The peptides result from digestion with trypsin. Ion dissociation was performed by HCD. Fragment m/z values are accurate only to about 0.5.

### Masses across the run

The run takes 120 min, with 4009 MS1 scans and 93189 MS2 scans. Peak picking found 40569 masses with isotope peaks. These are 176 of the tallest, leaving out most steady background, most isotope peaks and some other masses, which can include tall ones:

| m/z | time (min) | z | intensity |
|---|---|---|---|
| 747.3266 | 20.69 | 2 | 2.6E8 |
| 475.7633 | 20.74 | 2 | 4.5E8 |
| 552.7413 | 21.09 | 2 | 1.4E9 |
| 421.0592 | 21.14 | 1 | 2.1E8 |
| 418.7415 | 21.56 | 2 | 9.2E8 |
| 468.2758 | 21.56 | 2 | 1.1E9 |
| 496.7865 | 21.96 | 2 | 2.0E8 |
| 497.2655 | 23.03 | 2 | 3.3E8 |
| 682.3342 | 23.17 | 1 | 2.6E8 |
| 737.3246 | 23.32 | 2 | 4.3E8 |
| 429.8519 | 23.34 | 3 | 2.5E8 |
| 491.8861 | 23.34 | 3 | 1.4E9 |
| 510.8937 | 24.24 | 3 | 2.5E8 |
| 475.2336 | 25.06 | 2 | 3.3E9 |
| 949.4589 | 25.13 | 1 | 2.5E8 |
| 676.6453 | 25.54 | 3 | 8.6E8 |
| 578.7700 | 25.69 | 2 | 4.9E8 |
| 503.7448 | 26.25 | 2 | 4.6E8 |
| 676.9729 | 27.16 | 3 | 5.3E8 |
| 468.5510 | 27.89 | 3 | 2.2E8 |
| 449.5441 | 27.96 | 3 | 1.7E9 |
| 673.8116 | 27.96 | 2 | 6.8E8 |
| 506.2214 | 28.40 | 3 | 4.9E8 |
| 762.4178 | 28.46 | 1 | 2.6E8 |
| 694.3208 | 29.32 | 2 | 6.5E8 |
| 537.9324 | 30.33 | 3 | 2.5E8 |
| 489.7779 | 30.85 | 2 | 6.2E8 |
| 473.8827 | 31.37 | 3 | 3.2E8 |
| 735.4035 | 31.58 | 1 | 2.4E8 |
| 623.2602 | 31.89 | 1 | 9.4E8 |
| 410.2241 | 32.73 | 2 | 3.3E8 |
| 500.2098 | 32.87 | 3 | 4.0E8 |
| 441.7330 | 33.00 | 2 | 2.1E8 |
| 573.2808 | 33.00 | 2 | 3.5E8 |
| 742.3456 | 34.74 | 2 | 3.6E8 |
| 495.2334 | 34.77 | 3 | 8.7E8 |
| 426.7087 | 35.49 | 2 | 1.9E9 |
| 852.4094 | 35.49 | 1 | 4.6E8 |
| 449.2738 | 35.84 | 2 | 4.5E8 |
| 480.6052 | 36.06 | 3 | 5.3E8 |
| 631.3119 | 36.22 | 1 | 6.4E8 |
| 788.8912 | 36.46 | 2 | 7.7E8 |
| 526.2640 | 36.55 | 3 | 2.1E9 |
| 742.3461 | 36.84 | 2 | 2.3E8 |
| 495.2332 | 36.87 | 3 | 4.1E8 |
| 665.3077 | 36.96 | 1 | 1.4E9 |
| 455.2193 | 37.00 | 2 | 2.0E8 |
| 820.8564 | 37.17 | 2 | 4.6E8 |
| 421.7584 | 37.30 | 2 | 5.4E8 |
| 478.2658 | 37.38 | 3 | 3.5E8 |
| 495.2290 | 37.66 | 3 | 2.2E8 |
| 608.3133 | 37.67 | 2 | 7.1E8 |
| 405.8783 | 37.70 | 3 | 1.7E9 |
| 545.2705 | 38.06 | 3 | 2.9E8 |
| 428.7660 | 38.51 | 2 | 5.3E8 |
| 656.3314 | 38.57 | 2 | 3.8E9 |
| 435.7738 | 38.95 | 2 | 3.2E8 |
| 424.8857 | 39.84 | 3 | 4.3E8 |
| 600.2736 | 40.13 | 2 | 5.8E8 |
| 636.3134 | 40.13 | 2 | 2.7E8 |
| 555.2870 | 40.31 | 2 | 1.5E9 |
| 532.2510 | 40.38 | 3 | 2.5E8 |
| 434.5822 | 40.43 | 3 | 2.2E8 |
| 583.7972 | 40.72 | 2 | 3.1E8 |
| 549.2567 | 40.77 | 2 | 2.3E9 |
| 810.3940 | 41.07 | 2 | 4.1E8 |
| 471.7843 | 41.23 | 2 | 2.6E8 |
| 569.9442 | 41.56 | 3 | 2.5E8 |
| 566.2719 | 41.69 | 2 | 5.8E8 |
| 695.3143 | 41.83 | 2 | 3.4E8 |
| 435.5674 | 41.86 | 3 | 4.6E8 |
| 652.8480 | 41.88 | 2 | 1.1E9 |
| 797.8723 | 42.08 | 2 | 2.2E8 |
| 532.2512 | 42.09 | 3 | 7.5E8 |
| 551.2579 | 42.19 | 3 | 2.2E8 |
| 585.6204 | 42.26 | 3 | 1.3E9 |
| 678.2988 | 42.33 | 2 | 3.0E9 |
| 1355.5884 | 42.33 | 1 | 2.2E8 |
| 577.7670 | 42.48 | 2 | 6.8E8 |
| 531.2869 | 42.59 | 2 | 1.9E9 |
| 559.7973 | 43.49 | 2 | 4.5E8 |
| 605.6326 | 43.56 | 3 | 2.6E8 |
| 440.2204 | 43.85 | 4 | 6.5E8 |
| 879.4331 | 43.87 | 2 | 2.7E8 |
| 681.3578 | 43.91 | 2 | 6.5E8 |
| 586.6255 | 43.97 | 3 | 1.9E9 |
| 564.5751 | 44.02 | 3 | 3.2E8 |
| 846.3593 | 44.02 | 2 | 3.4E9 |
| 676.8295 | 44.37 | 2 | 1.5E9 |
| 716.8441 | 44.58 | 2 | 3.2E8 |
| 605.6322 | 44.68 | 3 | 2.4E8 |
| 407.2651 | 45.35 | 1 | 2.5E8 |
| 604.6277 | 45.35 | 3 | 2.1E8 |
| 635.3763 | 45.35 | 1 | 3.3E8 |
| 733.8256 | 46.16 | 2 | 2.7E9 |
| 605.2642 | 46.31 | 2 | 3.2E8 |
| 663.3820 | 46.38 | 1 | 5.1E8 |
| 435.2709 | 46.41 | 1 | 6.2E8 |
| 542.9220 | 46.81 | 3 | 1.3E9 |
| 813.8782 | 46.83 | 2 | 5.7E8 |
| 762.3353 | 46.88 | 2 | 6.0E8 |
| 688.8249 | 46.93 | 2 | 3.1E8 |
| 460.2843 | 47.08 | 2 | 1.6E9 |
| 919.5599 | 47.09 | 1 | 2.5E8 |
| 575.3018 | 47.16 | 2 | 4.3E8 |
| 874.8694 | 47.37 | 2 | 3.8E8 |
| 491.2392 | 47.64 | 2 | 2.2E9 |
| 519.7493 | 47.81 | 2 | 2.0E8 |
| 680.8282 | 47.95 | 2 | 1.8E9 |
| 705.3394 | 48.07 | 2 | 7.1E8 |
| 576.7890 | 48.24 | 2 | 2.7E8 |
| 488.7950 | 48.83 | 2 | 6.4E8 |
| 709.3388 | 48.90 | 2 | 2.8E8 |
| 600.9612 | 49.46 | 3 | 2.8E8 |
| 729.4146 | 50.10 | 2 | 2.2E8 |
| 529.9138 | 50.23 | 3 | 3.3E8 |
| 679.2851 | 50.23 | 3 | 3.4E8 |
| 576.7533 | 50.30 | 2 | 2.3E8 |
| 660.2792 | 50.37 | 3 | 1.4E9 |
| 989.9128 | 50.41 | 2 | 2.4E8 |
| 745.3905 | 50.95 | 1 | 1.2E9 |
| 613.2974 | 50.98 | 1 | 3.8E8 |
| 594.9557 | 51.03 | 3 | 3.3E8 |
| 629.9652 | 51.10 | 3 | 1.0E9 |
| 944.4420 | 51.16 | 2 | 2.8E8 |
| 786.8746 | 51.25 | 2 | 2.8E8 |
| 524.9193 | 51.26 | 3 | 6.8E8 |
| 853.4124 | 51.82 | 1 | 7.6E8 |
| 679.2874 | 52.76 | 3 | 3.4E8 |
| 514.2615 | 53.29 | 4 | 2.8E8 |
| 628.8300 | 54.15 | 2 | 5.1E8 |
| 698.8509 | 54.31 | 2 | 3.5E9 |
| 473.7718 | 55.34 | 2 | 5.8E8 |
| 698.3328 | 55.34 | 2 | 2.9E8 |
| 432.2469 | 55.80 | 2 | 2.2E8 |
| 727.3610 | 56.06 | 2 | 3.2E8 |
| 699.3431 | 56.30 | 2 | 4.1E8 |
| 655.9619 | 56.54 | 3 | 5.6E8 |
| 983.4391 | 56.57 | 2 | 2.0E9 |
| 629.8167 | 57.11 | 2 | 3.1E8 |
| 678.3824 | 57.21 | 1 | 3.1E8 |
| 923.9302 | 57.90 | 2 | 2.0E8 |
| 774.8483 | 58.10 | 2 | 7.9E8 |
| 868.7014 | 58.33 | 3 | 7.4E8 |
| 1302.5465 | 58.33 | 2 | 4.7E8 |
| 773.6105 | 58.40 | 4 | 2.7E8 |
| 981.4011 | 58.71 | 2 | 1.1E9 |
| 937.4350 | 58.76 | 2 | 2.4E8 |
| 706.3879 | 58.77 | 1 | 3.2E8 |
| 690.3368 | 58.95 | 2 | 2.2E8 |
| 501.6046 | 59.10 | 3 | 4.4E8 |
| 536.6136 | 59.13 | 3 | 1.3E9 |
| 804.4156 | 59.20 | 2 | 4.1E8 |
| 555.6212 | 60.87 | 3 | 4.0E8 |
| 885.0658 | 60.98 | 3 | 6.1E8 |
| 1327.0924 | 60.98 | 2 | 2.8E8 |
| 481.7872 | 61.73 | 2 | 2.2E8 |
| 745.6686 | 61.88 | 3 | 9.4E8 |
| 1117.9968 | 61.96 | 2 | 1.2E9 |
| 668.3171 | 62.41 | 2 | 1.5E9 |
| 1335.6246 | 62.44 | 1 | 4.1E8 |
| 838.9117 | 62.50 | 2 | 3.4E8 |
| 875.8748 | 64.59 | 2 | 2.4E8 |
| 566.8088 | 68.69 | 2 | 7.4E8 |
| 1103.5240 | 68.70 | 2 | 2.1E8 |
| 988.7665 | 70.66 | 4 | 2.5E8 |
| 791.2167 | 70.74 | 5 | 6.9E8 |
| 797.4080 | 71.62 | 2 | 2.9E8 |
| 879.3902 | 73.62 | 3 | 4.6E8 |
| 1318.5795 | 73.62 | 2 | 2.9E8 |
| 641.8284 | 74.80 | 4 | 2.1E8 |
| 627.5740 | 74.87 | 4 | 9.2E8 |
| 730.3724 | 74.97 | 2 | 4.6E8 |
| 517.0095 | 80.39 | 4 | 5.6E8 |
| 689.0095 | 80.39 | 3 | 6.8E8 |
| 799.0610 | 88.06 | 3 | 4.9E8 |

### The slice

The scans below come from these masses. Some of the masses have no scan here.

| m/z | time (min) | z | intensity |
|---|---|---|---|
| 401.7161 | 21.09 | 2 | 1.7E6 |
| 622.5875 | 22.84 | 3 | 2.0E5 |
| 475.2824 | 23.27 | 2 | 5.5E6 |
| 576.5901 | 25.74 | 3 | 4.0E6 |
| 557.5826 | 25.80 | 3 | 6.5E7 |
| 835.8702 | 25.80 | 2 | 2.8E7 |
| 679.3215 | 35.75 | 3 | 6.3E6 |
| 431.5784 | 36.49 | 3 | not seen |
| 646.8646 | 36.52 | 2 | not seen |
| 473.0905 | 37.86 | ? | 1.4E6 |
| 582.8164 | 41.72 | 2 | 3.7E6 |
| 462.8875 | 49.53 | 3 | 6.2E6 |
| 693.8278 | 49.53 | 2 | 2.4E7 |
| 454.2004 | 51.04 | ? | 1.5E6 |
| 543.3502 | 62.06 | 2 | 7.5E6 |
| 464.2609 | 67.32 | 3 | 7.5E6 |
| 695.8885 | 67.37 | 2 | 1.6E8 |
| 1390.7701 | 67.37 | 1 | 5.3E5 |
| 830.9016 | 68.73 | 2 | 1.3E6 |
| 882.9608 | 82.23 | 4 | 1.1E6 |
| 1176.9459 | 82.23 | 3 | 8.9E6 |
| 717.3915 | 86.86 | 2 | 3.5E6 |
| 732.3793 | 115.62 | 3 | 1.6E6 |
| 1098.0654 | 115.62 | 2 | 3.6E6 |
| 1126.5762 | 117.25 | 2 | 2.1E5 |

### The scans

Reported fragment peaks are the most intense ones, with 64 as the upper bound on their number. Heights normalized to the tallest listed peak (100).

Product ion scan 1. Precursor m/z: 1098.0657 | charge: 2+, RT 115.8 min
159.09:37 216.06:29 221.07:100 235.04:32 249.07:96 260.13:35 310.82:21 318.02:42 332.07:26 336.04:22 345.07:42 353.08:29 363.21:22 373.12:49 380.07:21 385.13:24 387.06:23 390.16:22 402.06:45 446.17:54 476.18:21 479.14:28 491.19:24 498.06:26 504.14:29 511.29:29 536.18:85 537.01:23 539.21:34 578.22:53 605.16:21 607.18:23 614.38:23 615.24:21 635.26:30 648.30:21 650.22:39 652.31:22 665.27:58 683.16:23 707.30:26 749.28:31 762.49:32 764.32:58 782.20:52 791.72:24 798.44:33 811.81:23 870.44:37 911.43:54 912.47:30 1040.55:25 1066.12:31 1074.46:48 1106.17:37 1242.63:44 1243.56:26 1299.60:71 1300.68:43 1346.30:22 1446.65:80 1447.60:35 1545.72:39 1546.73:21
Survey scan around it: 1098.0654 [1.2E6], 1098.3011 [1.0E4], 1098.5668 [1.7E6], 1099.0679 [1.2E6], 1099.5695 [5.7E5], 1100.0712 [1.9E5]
Assigned peaks:
mz,ion
159.09,W immonium
221.07,a2
249.07,b2
260.13,y2
318.02,b3-18
336.04,b3
373.12,y3
446.17,b4-18
536.18,y4
537.01,y4+i
648.30,y5-17
650.22,b5
665.27,y5
749.28,b6
764.32,y6
911.43,y7
912.47,y7+i
1074.46,y8
1242.63,y10
1243.56,y10+i
1299.60,y11
1300.68,y11+i
1446.65,y12
1447.60,y12+i
1545.72,y13
1546.73,y13+i
Best match: TFSQWVFGPAYFVEYLIK - confident, 99%

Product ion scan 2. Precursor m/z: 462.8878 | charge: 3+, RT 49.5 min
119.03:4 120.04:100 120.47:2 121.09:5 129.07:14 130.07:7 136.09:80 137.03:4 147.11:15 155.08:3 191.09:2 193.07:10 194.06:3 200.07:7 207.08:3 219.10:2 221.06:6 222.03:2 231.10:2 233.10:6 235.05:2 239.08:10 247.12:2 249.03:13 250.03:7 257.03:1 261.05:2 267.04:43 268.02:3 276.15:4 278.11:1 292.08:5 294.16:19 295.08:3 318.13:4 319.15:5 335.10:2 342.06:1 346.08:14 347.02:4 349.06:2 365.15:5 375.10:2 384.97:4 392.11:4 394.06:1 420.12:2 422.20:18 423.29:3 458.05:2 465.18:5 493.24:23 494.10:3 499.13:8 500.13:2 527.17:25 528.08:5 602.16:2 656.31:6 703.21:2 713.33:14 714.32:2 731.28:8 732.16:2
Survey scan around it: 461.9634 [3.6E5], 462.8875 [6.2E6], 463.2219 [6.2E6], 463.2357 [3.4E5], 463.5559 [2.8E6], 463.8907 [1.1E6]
Assigned peaks:
mz,ion
120.04,F immonium
129.07,y1-18
136.09,Y immonium
147.11,y1
239.08,a2
249.03,b2-18
267.04,b2
276.15,y2-18
294.16,y2
346.08,b3-18
365.15,y3
422.20,y4
423.29,y4+i
493.24,y5
494.10,y5+i
527.17,b4
528.08,b4+i
656.31,y6
713.33,y7
714.32,y7+i
731.28,b6
732.16,b6+i
Best match: HEPYFGYAGAFK - confident, 99%

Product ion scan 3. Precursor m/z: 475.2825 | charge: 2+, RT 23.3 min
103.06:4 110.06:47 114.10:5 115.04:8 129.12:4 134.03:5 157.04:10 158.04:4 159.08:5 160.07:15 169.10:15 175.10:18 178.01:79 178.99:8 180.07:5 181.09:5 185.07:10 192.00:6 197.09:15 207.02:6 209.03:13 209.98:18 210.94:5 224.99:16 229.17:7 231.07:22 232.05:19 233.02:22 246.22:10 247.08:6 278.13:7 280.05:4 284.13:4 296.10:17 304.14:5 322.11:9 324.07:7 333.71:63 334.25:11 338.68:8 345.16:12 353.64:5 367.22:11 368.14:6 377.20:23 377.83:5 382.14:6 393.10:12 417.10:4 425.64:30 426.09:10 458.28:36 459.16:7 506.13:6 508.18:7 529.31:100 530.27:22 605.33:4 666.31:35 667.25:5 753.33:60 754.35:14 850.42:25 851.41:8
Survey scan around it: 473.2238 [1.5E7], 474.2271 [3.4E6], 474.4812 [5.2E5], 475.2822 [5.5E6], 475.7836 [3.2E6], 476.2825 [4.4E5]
Assigned peaks:
mz,ion
110.06,H immonium
157.04,y1-18
169.10,a2
175.10,y1
197.09,b2
229.17,y2-17
246.22,y2
284.13,b3
333.71,y6^2
345.16,y3
377.20,y7^2
425.64,y8^2
458.28,y4
459.16,y4+i
529.31,y5
530.27,y5+i
605.33,b6
666.31,y6
667.25,y6+i
753.33,y7
754.35,y7+i
850.42,y8
851.41,y8+i
Best match: VPSHAIVAR - confident, 99%

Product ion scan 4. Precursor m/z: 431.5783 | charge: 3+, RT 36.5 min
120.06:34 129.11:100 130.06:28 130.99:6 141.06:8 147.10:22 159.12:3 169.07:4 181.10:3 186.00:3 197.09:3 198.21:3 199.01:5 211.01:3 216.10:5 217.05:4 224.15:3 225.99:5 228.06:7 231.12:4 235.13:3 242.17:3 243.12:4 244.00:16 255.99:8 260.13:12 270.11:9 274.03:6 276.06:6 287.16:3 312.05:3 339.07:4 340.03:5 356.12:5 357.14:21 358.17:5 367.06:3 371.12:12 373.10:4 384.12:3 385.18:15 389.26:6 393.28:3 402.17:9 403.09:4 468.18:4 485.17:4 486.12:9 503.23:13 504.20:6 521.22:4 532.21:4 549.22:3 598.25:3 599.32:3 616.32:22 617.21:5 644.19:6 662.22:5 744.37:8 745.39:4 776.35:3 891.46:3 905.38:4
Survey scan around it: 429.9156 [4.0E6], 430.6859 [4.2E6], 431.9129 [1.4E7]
Assigned peaks:
mz,ion
120.06,F immonium
129.11,y1-18
147.10,y1
169.07,b2-17
186.00,b2
242.17,y2-18
260.13,y2
270.11,b3-17
287.16,b3
371.12,y3-18
384.12,b4-18
385.18,b4-17
389.26,y3
402.17,b4
486.12,y4-17
503.23,y4
549.22,b5
616.32,y5
617.21,y5+i
744.37,y6
745.39,y6+i
891.46,y7
Best match: KGTDFKLNELK - confident, 99%

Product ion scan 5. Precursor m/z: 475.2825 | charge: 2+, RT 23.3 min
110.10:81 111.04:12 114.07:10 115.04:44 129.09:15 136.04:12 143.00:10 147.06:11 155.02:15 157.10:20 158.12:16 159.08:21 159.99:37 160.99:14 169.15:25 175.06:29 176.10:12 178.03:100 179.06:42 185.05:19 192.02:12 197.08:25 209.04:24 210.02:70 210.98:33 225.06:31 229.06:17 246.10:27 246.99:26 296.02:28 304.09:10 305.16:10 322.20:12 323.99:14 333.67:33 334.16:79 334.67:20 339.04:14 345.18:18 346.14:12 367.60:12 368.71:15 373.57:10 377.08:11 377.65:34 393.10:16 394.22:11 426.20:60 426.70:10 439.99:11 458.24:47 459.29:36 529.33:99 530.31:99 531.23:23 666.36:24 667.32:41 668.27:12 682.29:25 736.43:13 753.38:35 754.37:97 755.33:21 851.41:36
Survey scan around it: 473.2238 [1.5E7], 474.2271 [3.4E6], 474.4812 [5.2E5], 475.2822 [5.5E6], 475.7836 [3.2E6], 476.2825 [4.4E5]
Same precursor as scan 3 and at about the same time. Shared peaks include scan 3's y2, y3, y4, y5, y6, y6^2, y7 and y7^2.
Assigned peaks:
mz,ion
110.10,H immonium
157.10,y1-18
169.15,a2
175.06,y1
197.08,b2
229.06,y2-17
246.10,y2
334.16,y6^2
345.18,y3
377.65,y7^2
426.20,y8^2
458.24,y4
529.33,y5
666.36,y6
753.38,y7
Best match: VPSHAIVAR - confident, 99%

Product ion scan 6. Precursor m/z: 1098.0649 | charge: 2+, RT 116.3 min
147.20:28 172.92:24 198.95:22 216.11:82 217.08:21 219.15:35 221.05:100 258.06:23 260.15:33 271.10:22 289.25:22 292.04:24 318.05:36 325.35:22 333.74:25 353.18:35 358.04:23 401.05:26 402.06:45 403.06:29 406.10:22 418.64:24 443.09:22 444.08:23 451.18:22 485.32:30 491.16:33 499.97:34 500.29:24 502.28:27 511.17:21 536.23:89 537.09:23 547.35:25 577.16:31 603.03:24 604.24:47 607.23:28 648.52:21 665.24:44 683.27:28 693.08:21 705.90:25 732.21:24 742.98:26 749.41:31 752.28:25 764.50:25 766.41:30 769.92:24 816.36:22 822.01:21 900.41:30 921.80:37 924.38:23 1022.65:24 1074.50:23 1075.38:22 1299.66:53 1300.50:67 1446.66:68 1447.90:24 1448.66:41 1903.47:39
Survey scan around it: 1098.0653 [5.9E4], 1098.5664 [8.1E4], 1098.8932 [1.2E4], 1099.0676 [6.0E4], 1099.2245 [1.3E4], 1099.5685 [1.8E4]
Same precursor as scan 1. Shared peaks include scan 1's b6, y2, y4, y5, y6, y8, y11 and y12.
Assigned peaks:
mz,ion
147.20,y1
221.05,a2
260.15,y2
318.05,b3-18
536.23,y4
537.09,y4+i
665.24,y5
732.21,b6-17
749.41,b6
764.50,y6
1074.50,y8
1299.66,y11
1446.66,y12
Best match: TFSQWVFGPAYFVEYLIK - fairly confident, 90%

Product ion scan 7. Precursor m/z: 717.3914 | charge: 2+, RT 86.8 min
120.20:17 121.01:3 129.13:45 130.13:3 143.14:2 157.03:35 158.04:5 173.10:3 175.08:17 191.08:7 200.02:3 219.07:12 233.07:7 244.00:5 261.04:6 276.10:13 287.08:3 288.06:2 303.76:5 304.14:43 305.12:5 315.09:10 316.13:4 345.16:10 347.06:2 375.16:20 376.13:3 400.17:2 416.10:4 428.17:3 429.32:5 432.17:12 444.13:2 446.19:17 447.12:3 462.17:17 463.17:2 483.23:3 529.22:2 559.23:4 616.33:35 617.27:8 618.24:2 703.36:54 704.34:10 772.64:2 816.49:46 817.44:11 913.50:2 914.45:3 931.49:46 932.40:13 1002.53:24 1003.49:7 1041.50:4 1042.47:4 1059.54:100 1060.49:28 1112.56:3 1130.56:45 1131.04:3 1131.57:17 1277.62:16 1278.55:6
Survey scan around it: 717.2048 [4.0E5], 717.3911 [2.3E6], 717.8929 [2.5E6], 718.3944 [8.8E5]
Assigned peaks:
mz,ion
120.20,F immonium
129.13,a1
157.03,b1
175.08,y1
276.10,a2
287.08,b2-17
304.14,b2
345.16,y3
375.16,b3
376.13,b3+i
428.17,y4-18
432.17,b4
446.19,y4
447.12,y4+i
559.23,y5
616.33,y6
617.27,y6+i
618.24,b6
703.36,y7
704.34,y7+i
816.49,y8
817.44,y8+i
913.50,y9-18
914.45,y9-17
931.49,y9
932.40,y9+i
1002.53,y10
1003.49,y10+i
1041.50,y11-18
1042.47,y11-17
1059.54,y11
1060.49,y11+i
1112.56,y12-18
1130.56,y12
1277.62,y13
1278.55,y13+i
Best match: (+43.01)-IFAGADLSGITGIR - fairly confident, 90%

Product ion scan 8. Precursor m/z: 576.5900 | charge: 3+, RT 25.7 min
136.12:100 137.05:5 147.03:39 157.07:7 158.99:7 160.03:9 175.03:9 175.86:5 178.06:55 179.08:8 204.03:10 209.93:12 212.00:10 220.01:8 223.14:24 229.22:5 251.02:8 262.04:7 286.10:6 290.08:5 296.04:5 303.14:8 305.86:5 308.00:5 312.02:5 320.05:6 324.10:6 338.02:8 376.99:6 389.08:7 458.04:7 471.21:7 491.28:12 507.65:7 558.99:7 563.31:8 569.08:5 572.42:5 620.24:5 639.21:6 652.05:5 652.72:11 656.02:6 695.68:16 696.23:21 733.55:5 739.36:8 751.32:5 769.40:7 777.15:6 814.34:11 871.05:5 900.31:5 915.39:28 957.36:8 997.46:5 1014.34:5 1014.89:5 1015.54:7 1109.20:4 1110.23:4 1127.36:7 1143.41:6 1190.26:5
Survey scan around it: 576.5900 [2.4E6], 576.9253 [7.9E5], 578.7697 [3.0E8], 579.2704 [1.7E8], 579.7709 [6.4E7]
Assigned peaks:
mz,ion
136.12,Y immonium
147.03,y1
157.07,b2-18
175.03,b2
320.05,b3-18
338.02,b3
491.28,y5
507.65,y9^2
572.42,y10^2
620.24,y6
652.72,y11^2
695.68,y12^2
814.34,y7
915.39,y8
997.46,y9-17
1143.41,y10
Best match: SSYSC(+57.02)EVTH(+57.02)EGSTVK - leaning, 70%

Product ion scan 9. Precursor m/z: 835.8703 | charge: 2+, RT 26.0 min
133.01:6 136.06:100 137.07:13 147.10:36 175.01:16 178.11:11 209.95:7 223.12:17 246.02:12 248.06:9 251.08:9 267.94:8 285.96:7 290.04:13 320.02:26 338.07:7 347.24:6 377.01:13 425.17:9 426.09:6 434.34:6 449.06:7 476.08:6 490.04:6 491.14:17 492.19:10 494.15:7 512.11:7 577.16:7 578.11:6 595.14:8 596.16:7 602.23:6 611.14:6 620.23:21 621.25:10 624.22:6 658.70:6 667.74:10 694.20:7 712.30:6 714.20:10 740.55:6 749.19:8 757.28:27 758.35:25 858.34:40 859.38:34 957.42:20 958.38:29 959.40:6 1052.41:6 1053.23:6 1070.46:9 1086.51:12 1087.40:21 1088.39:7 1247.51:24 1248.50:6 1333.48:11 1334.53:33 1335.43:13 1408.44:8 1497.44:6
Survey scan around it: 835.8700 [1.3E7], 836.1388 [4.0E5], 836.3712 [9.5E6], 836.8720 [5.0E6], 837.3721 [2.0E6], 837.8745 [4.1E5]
Assigned peaks:
mz,ion
136.06,Y immonium
147.10,y1
175.01,b2
246.02,y2
320.02,b3-18
338.07,b3
347.24,y3
425.17,b4
434.34,y4
491.14,y5
602.23,y6-18
620.23,y6
621.25,y6+i
624.22,y11^2
667.74,y12^2
714.20,b6
757.28,y7
858.34,y8
957.42,y9
1086.51,y10
1333.48,y12
1408.44,b13-17
Best match: SSYSC(+57.02)EVTHEGSTVK - confident, 99%

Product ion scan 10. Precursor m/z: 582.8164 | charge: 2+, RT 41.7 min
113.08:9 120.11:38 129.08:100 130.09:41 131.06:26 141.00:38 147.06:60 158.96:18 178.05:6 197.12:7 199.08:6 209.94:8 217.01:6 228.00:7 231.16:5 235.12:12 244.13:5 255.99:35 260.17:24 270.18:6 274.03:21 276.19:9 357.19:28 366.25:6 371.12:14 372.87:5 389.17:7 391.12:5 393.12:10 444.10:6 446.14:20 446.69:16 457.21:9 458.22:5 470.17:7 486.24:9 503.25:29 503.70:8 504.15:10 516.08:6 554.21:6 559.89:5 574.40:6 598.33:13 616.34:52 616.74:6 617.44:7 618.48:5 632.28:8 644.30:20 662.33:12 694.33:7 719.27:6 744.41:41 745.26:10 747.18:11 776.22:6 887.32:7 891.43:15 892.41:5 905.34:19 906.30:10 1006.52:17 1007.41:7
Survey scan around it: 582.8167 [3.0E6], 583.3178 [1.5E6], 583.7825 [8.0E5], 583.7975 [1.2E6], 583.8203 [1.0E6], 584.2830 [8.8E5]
Against scan 4, this peptide measures about 128.09 Da lighter. Shared peaks include scan 4's y1, y2, y3, y4, y5, y6 and y7. Shifted by that mass: that scan's b3 to 158.96 (b2 here), b4 to 274.03 (b3 here).
Assigned peaks:
mz,ion
120.11,F immonium
129.08,y1-18
141.00,b2-18
147.06,y1
158.96,b2
255.99,b3-18
260.17,y2
274.03,b3
371.12,y3-18
372.87,y6^2
389.17,y3
393.12,a4
446.14,y7^2
486.24,y4-17
503.25,y4
503.70,y8^2
554.21,y9^2
598.33,y5-18
616.34,y5
644.30,b6-18
662.33,b6
744.41,y6
745.26,y6+i
776.22,b7
887.32,b8-18
891.43,y7
892.41,y7+i
905.34,b8
906.30,b8+i
1006.52,y8
1007.41,y8+i
Best match: GTDFKLNELK - confident, 99%

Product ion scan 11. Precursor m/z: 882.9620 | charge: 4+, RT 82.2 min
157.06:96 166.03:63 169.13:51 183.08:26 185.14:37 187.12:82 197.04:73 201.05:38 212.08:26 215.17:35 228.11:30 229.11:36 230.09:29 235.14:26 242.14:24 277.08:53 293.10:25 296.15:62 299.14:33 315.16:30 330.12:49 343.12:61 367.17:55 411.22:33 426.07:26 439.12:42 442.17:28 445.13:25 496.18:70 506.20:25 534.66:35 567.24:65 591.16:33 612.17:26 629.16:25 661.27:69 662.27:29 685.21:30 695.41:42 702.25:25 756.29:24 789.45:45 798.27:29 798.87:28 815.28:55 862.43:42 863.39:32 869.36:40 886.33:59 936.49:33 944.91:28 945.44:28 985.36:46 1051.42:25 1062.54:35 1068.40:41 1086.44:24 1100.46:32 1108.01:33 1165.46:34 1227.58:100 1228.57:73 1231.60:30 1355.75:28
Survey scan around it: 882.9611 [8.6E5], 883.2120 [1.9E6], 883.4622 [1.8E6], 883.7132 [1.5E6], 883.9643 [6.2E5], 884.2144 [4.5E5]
Assigned peaks:
mz,ion
157.06,a2
166.03,y1
185.14,b2
612.17,b6-17
629.16,b6
661.27,y6
662.27,y6+i
789.45,y7
798.27,b8-17
798.87,y15^2
815.28,b8
886.33,b9
944.91,y17^2
985.36,b10
1051.42,y19^2
1068.40,b11-18
1086.44,b11
1108.01,y21^2
1165.46,y22^2
1227.58,y11
1228.57,y11+i
1355.75,y12
Best match: AISNNEADAVTLDGGLVYEAGLKPNNLKPVVAEF - confident, 99%

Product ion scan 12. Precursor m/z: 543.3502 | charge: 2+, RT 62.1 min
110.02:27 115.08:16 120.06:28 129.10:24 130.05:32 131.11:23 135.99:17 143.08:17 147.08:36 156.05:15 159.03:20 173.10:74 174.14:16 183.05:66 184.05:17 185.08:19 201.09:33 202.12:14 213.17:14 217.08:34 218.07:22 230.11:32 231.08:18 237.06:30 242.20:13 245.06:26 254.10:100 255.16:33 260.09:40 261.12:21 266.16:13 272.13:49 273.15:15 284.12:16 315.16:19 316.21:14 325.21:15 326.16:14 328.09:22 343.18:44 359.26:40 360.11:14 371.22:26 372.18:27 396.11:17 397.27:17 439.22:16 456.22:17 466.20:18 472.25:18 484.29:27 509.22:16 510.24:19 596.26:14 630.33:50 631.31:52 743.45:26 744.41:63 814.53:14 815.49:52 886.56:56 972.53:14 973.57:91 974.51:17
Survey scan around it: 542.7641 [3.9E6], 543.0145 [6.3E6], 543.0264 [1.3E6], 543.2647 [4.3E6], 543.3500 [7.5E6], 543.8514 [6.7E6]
Assigned peaks:
mz,ion
129.10,y1-18
147.08,y1
173.10,a2
183.05,b2-18
201.09,b2
242.20,y2-18
254.10,b3-18
260.09,y2
272.13,b3
315.16,a4
325.21,b4-18
343.18,b4
359.26,y3
360.11,y3+i
372.18,y7^2
456.22,b5
472.25,y4
596.26,b7-18
630.33,y6
743.45,y7
814.53,y8
972.53,y10
Best match: ISAALGTLVLK - confident, 99%

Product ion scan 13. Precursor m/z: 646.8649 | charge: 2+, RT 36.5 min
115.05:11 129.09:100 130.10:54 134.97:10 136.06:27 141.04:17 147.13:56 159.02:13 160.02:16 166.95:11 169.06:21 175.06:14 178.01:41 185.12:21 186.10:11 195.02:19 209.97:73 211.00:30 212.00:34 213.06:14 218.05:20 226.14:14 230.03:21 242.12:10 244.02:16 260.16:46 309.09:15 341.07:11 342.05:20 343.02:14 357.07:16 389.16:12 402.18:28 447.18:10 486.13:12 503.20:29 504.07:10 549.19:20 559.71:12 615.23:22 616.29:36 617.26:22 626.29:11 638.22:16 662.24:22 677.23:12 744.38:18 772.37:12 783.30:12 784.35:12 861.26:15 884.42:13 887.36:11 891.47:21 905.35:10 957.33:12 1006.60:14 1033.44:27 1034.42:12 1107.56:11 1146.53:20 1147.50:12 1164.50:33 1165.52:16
The same neutral mass as scan 4, in a different charge state and at about the same time. Shared peaks include that scan's b5, y1, y2, y3, y4, y5, y6 and y7.
Assigned peaks:
mz,ion
129.09,y1-18
147.13,y1
169.06,b2-17
186.10,b2
242.12,y2-18
260.16,y2
389.16,y3
402.18,b4
503.20,y4
504.07,y4+i
549.19,b5
616.29,y5
677.23,b6
744.38,y6
772.37,b7-18
887.36,b8-17
891.47,y7
1006.60,y8
1033.44,b9
1034.42,b9+i
1107.56,y9
1146.53,b10
1164.50,y10
1165.52,y10+i
Best match: KGTDFKLNELK - confident, 99%

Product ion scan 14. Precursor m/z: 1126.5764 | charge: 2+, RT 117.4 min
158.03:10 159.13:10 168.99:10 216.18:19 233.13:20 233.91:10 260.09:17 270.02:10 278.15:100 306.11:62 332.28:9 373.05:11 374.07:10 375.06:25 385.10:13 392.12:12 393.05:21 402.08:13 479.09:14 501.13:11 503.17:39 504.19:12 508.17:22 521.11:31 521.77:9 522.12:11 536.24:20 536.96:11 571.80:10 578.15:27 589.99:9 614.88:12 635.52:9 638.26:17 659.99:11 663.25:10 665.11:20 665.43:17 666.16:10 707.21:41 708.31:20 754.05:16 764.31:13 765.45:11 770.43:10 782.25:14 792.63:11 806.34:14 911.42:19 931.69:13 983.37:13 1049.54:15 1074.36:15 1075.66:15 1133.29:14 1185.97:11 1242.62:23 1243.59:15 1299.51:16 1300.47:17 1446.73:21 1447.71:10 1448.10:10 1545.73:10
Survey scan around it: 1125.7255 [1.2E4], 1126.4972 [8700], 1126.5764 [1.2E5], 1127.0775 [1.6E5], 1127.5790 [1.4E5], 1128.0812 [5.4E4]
Compared with scan 1, the neutral mass is about 57.02 Da heavier. Shared peaks include scan 1's y5, y6, y7, y8, y10, y11, y12 and y13. Shifted by that mass: scan 1's b2 to 306.11, b3 to 393.05, b5 to 707.21, b6 to 806.34.
Assigned peaks:
mz,ion
260.09,y2
278.15,a2
306.11,b2
373.05,y3
375.06,b3-18
393.05,b3
503.17,b4-18
521.11,b4
536.24,y4
665.43,y5
707.21,b5
708.31,b5+i
764.31,y6
806.34,b6
911.42,y7
1074.36,y8
1242.62,y10
1243.59,y10+i
1299.51,y11
1446.73,y12
1447.71,y12+i
1545.73,y13
Best match: (+57.02)-TFSQWVFGPAYFVEYLIK - leaning, 75%

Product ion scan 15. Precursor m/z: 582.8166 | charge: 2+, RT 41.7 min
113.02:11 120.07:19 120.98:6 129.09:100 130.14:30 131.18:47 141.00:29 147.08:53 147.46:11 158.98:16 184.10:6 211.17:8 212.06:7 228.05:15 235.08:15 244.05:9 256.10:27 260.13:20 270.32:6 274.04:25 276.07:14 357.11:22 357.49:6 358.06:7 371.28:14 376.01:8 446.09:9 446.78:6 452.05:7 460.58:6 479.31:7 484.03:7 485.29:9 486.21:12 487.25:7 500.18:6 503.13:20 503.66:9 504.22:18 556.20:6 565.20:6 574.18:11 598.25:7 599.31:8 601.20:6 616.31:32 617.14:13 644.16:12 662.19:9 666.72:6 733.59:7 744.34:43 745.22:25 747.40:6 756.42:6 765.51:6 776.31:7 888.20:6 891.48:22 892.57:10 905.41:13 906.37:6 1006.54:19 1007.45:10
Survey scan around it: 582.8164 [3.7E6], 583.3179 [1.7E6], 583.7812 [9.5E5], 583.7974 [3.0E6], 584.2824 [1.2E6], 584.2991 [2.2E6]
The same precursor as scan 10 and at about the same time. The peaks in common include that scan's y1, y2, y4, y5, y6, y7, y8 and y8^2.
Assigned peaks:
mz,ion
120.07,F immonium
129.09,y1-18
131.18,a2
141.00,b2-18
147.08,y1
158.98,b2
256.10,b3-18
260.13,y2
274.04,b3
485.29,y4-18
486.21,y4-17
503.13,y4
503.66,y8^2
598.25,y5-18
599.31,y5-17
616.31,y5
617.14,y5+i
662.19,b6
744.34,y6
745.22,y6+i
776.31,b7
891.48,y7
892.57,y7+i
905.41,b8
906.37,b8+i
1006.54,y8
1007.45,y8+i
Best match: GTDFKLNELK - confident, 99%

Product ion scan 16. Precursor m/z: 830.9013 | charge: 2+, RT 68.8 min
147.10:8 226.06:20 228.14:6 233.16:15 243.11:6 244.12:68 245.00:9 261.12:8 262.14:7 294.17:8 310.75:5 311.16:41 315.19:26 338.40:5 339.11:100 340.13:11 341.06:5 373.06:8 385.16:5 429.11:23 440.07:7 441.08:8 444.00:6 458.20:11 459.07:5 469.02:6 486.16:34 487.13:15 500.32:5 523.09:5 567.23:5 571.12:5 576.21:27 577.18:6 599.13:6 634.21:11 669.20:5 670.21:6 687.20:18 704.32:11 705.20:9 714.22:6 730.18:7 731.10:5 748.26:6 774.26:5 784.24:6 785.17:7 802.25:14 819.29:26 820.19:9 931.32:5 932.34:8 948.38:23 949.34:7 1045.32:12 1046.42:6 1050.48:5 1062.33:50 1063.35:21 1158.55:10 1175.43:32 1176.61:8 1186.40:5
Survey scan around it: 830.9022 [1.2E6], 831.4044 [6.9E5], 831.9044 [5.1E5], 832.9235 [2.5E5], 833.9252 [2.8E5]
Assigned peaks:
mz,ion
147.10,y1
226.06,b2
244.12,y2
311.16,a3
315.19,y3
339.11,b3
429.11,y4
458.20,a4
469.02,b4-17
486.16,b4
576.21,y5
577.18,y5+i
599.13,b5
687.20,y6-17
704.32,y6
802.25,y7-17
819.29,y7
820.19,y7+i
931.32,y8-17
948.38,y8
949.34,y8+i
1045.32,y9-17
1046.42,y9-17+i
1062.33,y9
1063.35,y9+i
1158.55,y10-17
1175.43,y10
1176.61,y10+i
Best match: (-17.03)-QNLFLNEDQFNAPK - confident, 99%

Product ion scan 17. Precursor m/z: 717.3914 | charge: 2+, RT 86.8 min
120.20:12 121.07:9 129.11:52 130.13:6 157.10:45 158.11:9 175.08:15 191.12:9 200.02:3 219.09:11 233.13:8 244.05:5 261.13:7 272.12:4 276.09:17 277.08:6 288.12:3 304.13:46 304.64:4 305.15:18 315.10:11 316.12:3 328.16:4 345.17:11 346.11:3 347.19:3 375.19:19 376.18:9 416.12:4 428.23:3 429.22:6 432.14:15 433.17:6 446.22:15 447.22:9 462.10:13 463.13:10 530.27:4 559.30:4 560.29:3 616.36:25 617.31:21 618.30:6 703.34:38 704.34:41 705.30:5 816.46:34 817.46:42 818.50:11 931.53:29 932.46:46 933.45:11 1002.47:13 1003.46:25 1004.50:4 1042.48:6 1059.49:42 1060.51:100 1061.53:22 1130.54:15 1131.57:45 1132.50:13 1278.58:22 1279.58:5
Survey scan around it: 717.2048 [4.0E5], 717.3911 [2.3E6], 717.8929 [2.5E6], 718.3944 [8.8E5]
Same precursor as scan 7 and at about the same time. Recurring here: that scan's y5, y6, y7, y8, y9, y10, y11 and y12.
Assigned peaks:
mz,ion
120.20,F immonium
129.11,a1
157.10,b1
175.08,y1
276.09,a2
288.12,y2
304.13,b2
328.16,y3-17
345.17,y3
375.19,b3
428.23,y4-18
429.22,y4-17
432.14,b4
446.22,y4
530.27,y11^2
559.30,y5
616.36,y6
703.34,y7
816.46,y8
931.53,y9
1002.47,y10
1042.48,y11-17
1059.49,y11
1130.54,y12
Best match: (+43.01)-IFAGADLSGITGIR - fairly confident, 90%

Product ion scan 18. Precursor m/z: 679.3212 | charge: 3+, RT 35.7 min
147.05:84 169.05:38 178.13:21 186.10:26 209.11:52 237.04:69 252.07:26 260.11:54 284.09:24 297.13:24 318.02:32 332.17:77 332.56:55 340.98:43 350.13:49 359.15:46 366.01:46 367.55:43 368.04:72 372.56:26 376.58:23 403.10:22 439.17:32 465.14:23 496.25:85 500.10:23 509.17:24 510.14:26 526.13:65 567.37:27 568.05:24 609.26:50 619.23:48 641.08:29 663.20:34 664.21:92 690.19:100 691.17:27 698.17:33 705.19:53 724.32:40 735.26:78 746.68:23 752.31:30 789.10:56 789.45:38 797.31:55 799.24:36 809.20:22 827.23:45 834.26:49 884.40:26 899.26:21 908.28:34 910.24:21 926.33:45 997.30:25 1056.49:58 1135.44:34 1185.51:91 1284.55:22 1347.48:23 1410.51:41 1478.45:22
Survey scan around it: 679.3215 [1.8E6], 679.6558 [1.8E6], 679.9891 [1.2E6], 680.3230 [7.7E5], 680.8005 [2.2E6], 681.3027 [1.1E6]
Assigned peaks:
mz,ion
147.05,y1
186.10,b1
260.11,y2
297.13,b2-17
359.15,y3
376.58,b6^2
496.25,y4
500.10,y8^2
510.14,b9-18^2
526.13,b4-18
609.26,y5
663.20,b5-18
664.21,b5-17
724.32,y6
735.26,b6-17
746.68,y13^2
752.31,b6
884.40,y7
926.33,y16^2
1056.49,y9
1185.51,y10
1284.55,y11
Best match: (+57.02)-QQTEHAVEGDC(+57.02)DIHVLK - leaning, 75%

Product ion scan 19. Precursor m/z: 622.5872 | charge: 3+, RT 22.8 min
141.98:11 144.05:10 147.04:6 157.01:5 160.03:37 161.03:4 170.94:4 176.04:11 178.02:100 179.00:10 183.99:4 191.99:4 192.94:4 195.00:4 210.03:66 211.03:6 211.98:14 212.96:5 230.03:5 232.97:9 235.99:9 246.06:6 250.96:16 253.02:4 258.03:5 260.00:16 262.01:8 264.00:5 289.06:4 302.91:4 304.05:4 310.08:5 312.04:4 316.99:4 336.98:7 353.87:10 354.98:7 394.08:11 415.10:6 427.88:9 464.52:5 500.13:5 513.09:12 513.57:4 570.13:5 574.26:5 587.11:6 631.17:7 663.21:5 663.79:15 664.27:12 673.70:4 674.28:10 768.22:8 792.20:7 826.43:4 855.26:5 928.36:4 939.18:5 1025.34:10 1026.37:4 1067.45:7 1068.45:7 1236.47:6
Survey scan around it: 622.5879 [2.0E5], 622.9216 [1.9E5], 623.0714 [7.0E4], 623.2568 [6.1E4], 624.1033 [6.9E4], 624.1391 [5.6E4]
Assigned peaks:
mz,ion
157.01,y1-18
415.10,y3-17
464.52,y8^2
513.09,y9^2
570.13,y10^2
574.26,y5
631.17,y6
768.22,y7
928.36,y8
1025.34,y9
1026.37,y9+i
1236.47,y11
Best match: EDPC(+57.02)QPNPC(+57.02)HGAAPC(+57.02)R - leaning, 75%

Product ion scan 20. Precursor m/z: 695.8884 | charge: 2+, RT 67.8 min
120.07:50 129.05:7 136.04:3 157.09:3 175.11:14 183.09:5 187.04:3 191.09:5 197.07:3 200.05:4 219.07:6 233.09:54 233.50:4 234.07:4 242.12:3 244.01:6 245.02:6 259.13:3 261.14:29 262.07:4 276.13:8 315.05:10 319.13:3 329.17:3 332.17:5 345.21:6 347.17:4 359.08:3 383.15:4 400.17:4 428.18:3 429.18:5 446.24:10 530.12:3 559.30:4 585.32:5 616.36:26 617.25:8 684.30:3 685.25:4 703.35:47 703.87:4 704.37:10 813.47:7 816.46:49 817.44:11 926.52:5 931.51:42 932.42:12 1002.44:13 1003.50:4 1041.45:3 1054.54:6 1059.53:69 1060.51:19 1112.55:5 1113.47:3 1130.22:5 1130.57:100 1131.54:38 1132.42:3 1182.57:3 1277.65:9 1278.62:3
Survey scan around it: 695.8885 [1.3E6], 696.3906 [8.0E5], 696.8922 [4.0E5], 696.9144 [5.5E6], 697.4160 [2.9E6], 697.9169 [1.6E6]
Relative to scan 7, this peptide measures about 43.01 Da lighter. The peaks in common include that scan's y6, y7, y8, y9, y10, y11, y12 and y13. Moved by the same mass: scan 7's b2 to 261.14, b3 to 332.17.
Assigned peaks:
mz,ion
120.07,F immonium
157.09,y1-18
175.11,y1
233.09,a2
261.14,b2
332.17,b3
345.21,y3
428.18,y4-18
429.18,y4-17
446.24,y4
559.30,y5
616.36,y6
617.25,y6+i
703.35,y7
816.46,y8
817.44,y8+i
931.51,y9
932.42,y9+i
1002.44,y10
1003.50,y10+i
1041.45,y11-18
1059.53,y11
1060.51,y11+i
1112.55,y12-18
1130.57,y12
1131.54,y12+i
1277.65,y13
1278.62,y13+i
Best match: IFAGADLSGITGIR - confident, 99%

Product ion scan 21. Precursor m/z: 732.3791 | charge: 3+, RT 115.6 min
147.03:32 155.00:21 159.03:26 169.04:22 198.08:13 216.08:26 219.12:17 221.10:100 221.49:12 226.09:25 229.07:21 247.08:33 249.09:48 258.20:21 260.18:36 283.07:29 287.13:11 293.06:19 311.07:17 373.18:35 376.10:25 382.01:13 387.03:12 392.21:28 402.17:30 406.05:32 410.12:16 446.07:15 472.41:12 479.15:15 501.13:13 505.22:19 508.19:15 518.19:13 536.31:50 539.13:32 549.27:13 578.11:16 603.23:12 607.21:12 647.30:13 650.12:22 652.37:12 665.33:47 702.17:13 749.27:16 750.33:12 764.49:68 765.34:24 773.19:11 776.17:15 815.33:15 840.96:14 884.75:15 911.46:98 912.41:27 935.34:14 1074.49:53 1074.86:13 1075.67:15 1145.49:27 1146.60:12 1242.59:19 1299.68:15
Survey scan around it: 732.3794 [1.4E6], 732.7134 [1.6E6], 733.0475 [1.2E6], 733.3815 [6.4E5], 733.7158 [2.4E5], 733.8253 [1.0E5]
Same neutral mass as scan 6, at another charge. Recurring here: scan 6's b6, y1, y2, y4, y5, y6, y8 and y11.
Assigned peaks:
mz,ion
147.03,y1
159.03,W immonium
221.10,a2
249.09,b2
260.18,y2
373.18,y3
446.07,b4-18
536.31,y4
647.30,y5-18
650.12,b5 or y11^2
665.33,y5
749.27,b6
764.49,y6
765.34,y6+i
911.46,y7
912.41,y7+i
935.34,b8-18
1074.49,y8
1145.49,y9
1146.60,y9+i
1242.59,y10
1299.68,y11
Best match: TFSQWVFGPAYFVEYLIK - confident, 99%

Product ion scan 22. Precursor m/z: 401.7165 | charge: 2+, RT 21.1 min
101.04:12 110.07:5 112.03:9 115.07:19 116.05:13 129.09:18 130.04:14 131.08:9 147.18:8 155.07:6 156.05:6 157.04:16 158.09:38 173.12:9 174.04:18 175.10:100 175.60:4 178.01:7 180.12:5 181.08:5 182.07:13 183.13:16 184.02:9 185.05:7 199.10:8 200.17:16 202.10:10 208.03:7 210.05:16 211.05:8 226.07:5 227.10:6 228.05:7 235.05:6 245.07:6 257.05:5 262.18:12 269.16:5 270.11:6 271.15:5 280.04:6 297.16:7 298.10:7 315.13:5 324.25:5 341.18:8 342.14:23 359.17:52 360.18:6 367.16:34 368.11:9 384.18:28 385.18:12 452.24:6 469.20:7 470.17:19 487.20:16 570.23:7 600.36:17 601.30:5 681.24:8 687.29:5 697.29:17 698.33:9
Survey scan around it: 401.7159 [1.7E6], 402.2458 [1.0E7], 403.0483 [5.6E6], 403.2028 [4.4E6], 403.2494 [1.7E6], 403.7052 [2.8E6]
Assigned peaks:
mz,ion
157.04,y1-18
158.09,y1-17
174.04,a2
175.10,y1
202.10,b2
245.07,y2-17
262.18,y2
297.16,b3-18
315.13,b3
341.18,y3-18
342.14,y3-17
359.17,y3
360.18,y3+i
469.20,y4-18
487.20,y4
600.36,y5
601.30,y5+i
687.29,y6
Best match: NSLQPSR at M+1 - confident, 99%

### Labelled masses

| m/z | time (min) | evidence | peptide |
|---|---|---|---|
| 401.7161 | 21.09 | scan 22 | NSLQPSR at M+1 |
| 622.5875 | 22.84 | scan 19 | EDPC(+57.02)QPNPC(+57.02)HGAAPC(+57.02)R (uncertain) |
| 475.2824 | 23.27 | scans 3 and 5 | VPSHAIVAR |
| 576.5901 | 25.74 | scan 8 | SSYSC(+57.02)EVTH(+57.02)EGSTVK (uncertain) |
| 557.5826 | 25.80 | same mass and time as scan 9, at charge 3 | SSYSC(+57.02)EVTHEGSTVK |
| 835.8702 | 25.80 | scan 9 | SSYSC(+57.02)EVTHEGSTVK |
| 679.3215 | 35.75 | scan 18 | (+57.02)-QQTEHAVEGDC(+57.02)DIHVLK (uncertain) |
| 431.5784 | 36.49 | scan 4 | KGTDFKLNELK |
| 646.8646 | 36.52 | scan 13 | KGTDFKLNELK |
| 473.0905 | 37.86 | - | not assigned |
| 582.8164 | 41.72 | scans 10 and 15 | GTDFKLNELK |
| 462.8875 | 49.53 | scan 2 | HEPYFGYAGAFK |
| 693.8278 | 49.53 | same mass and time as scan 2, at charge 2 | HEPYFGYAGAFK |
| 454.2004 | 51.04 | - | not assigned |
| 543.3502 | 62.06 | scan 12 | ISAALGTLVLK |
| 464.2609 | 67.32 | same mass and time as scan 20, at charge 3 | IFAGADLSGITGIR |
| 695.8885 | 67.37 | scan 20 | IFAGADLSGITGIR |
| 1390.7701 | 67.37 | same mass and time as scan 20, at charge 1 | IFAGADLSGITGIR |
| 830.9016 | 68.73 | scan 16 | (-17.03)-QNLFLNEDQFNAPK |
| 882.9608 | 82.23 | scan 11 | AISNNEADAVTLDGGLVYEAGLKPNNLKPVVAEF |
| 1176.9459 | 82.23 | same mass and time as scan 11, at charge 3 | AISNNEADAVTLDGGLVYEAGLKPNNLKPVVAEF |
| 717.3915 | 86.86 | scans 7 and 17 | (+43.01)-IFAGADLSGITGIR |
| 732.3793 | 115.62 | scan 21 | TFSQWVFGPAYFVEYLIK |
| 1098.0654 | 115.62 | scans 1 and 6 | TFSQWVFGPAYFVEYLIK |
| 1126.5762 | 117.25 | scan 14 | (+57.02)-TFSQWVFGPAYFVEYLIK (uncertain) |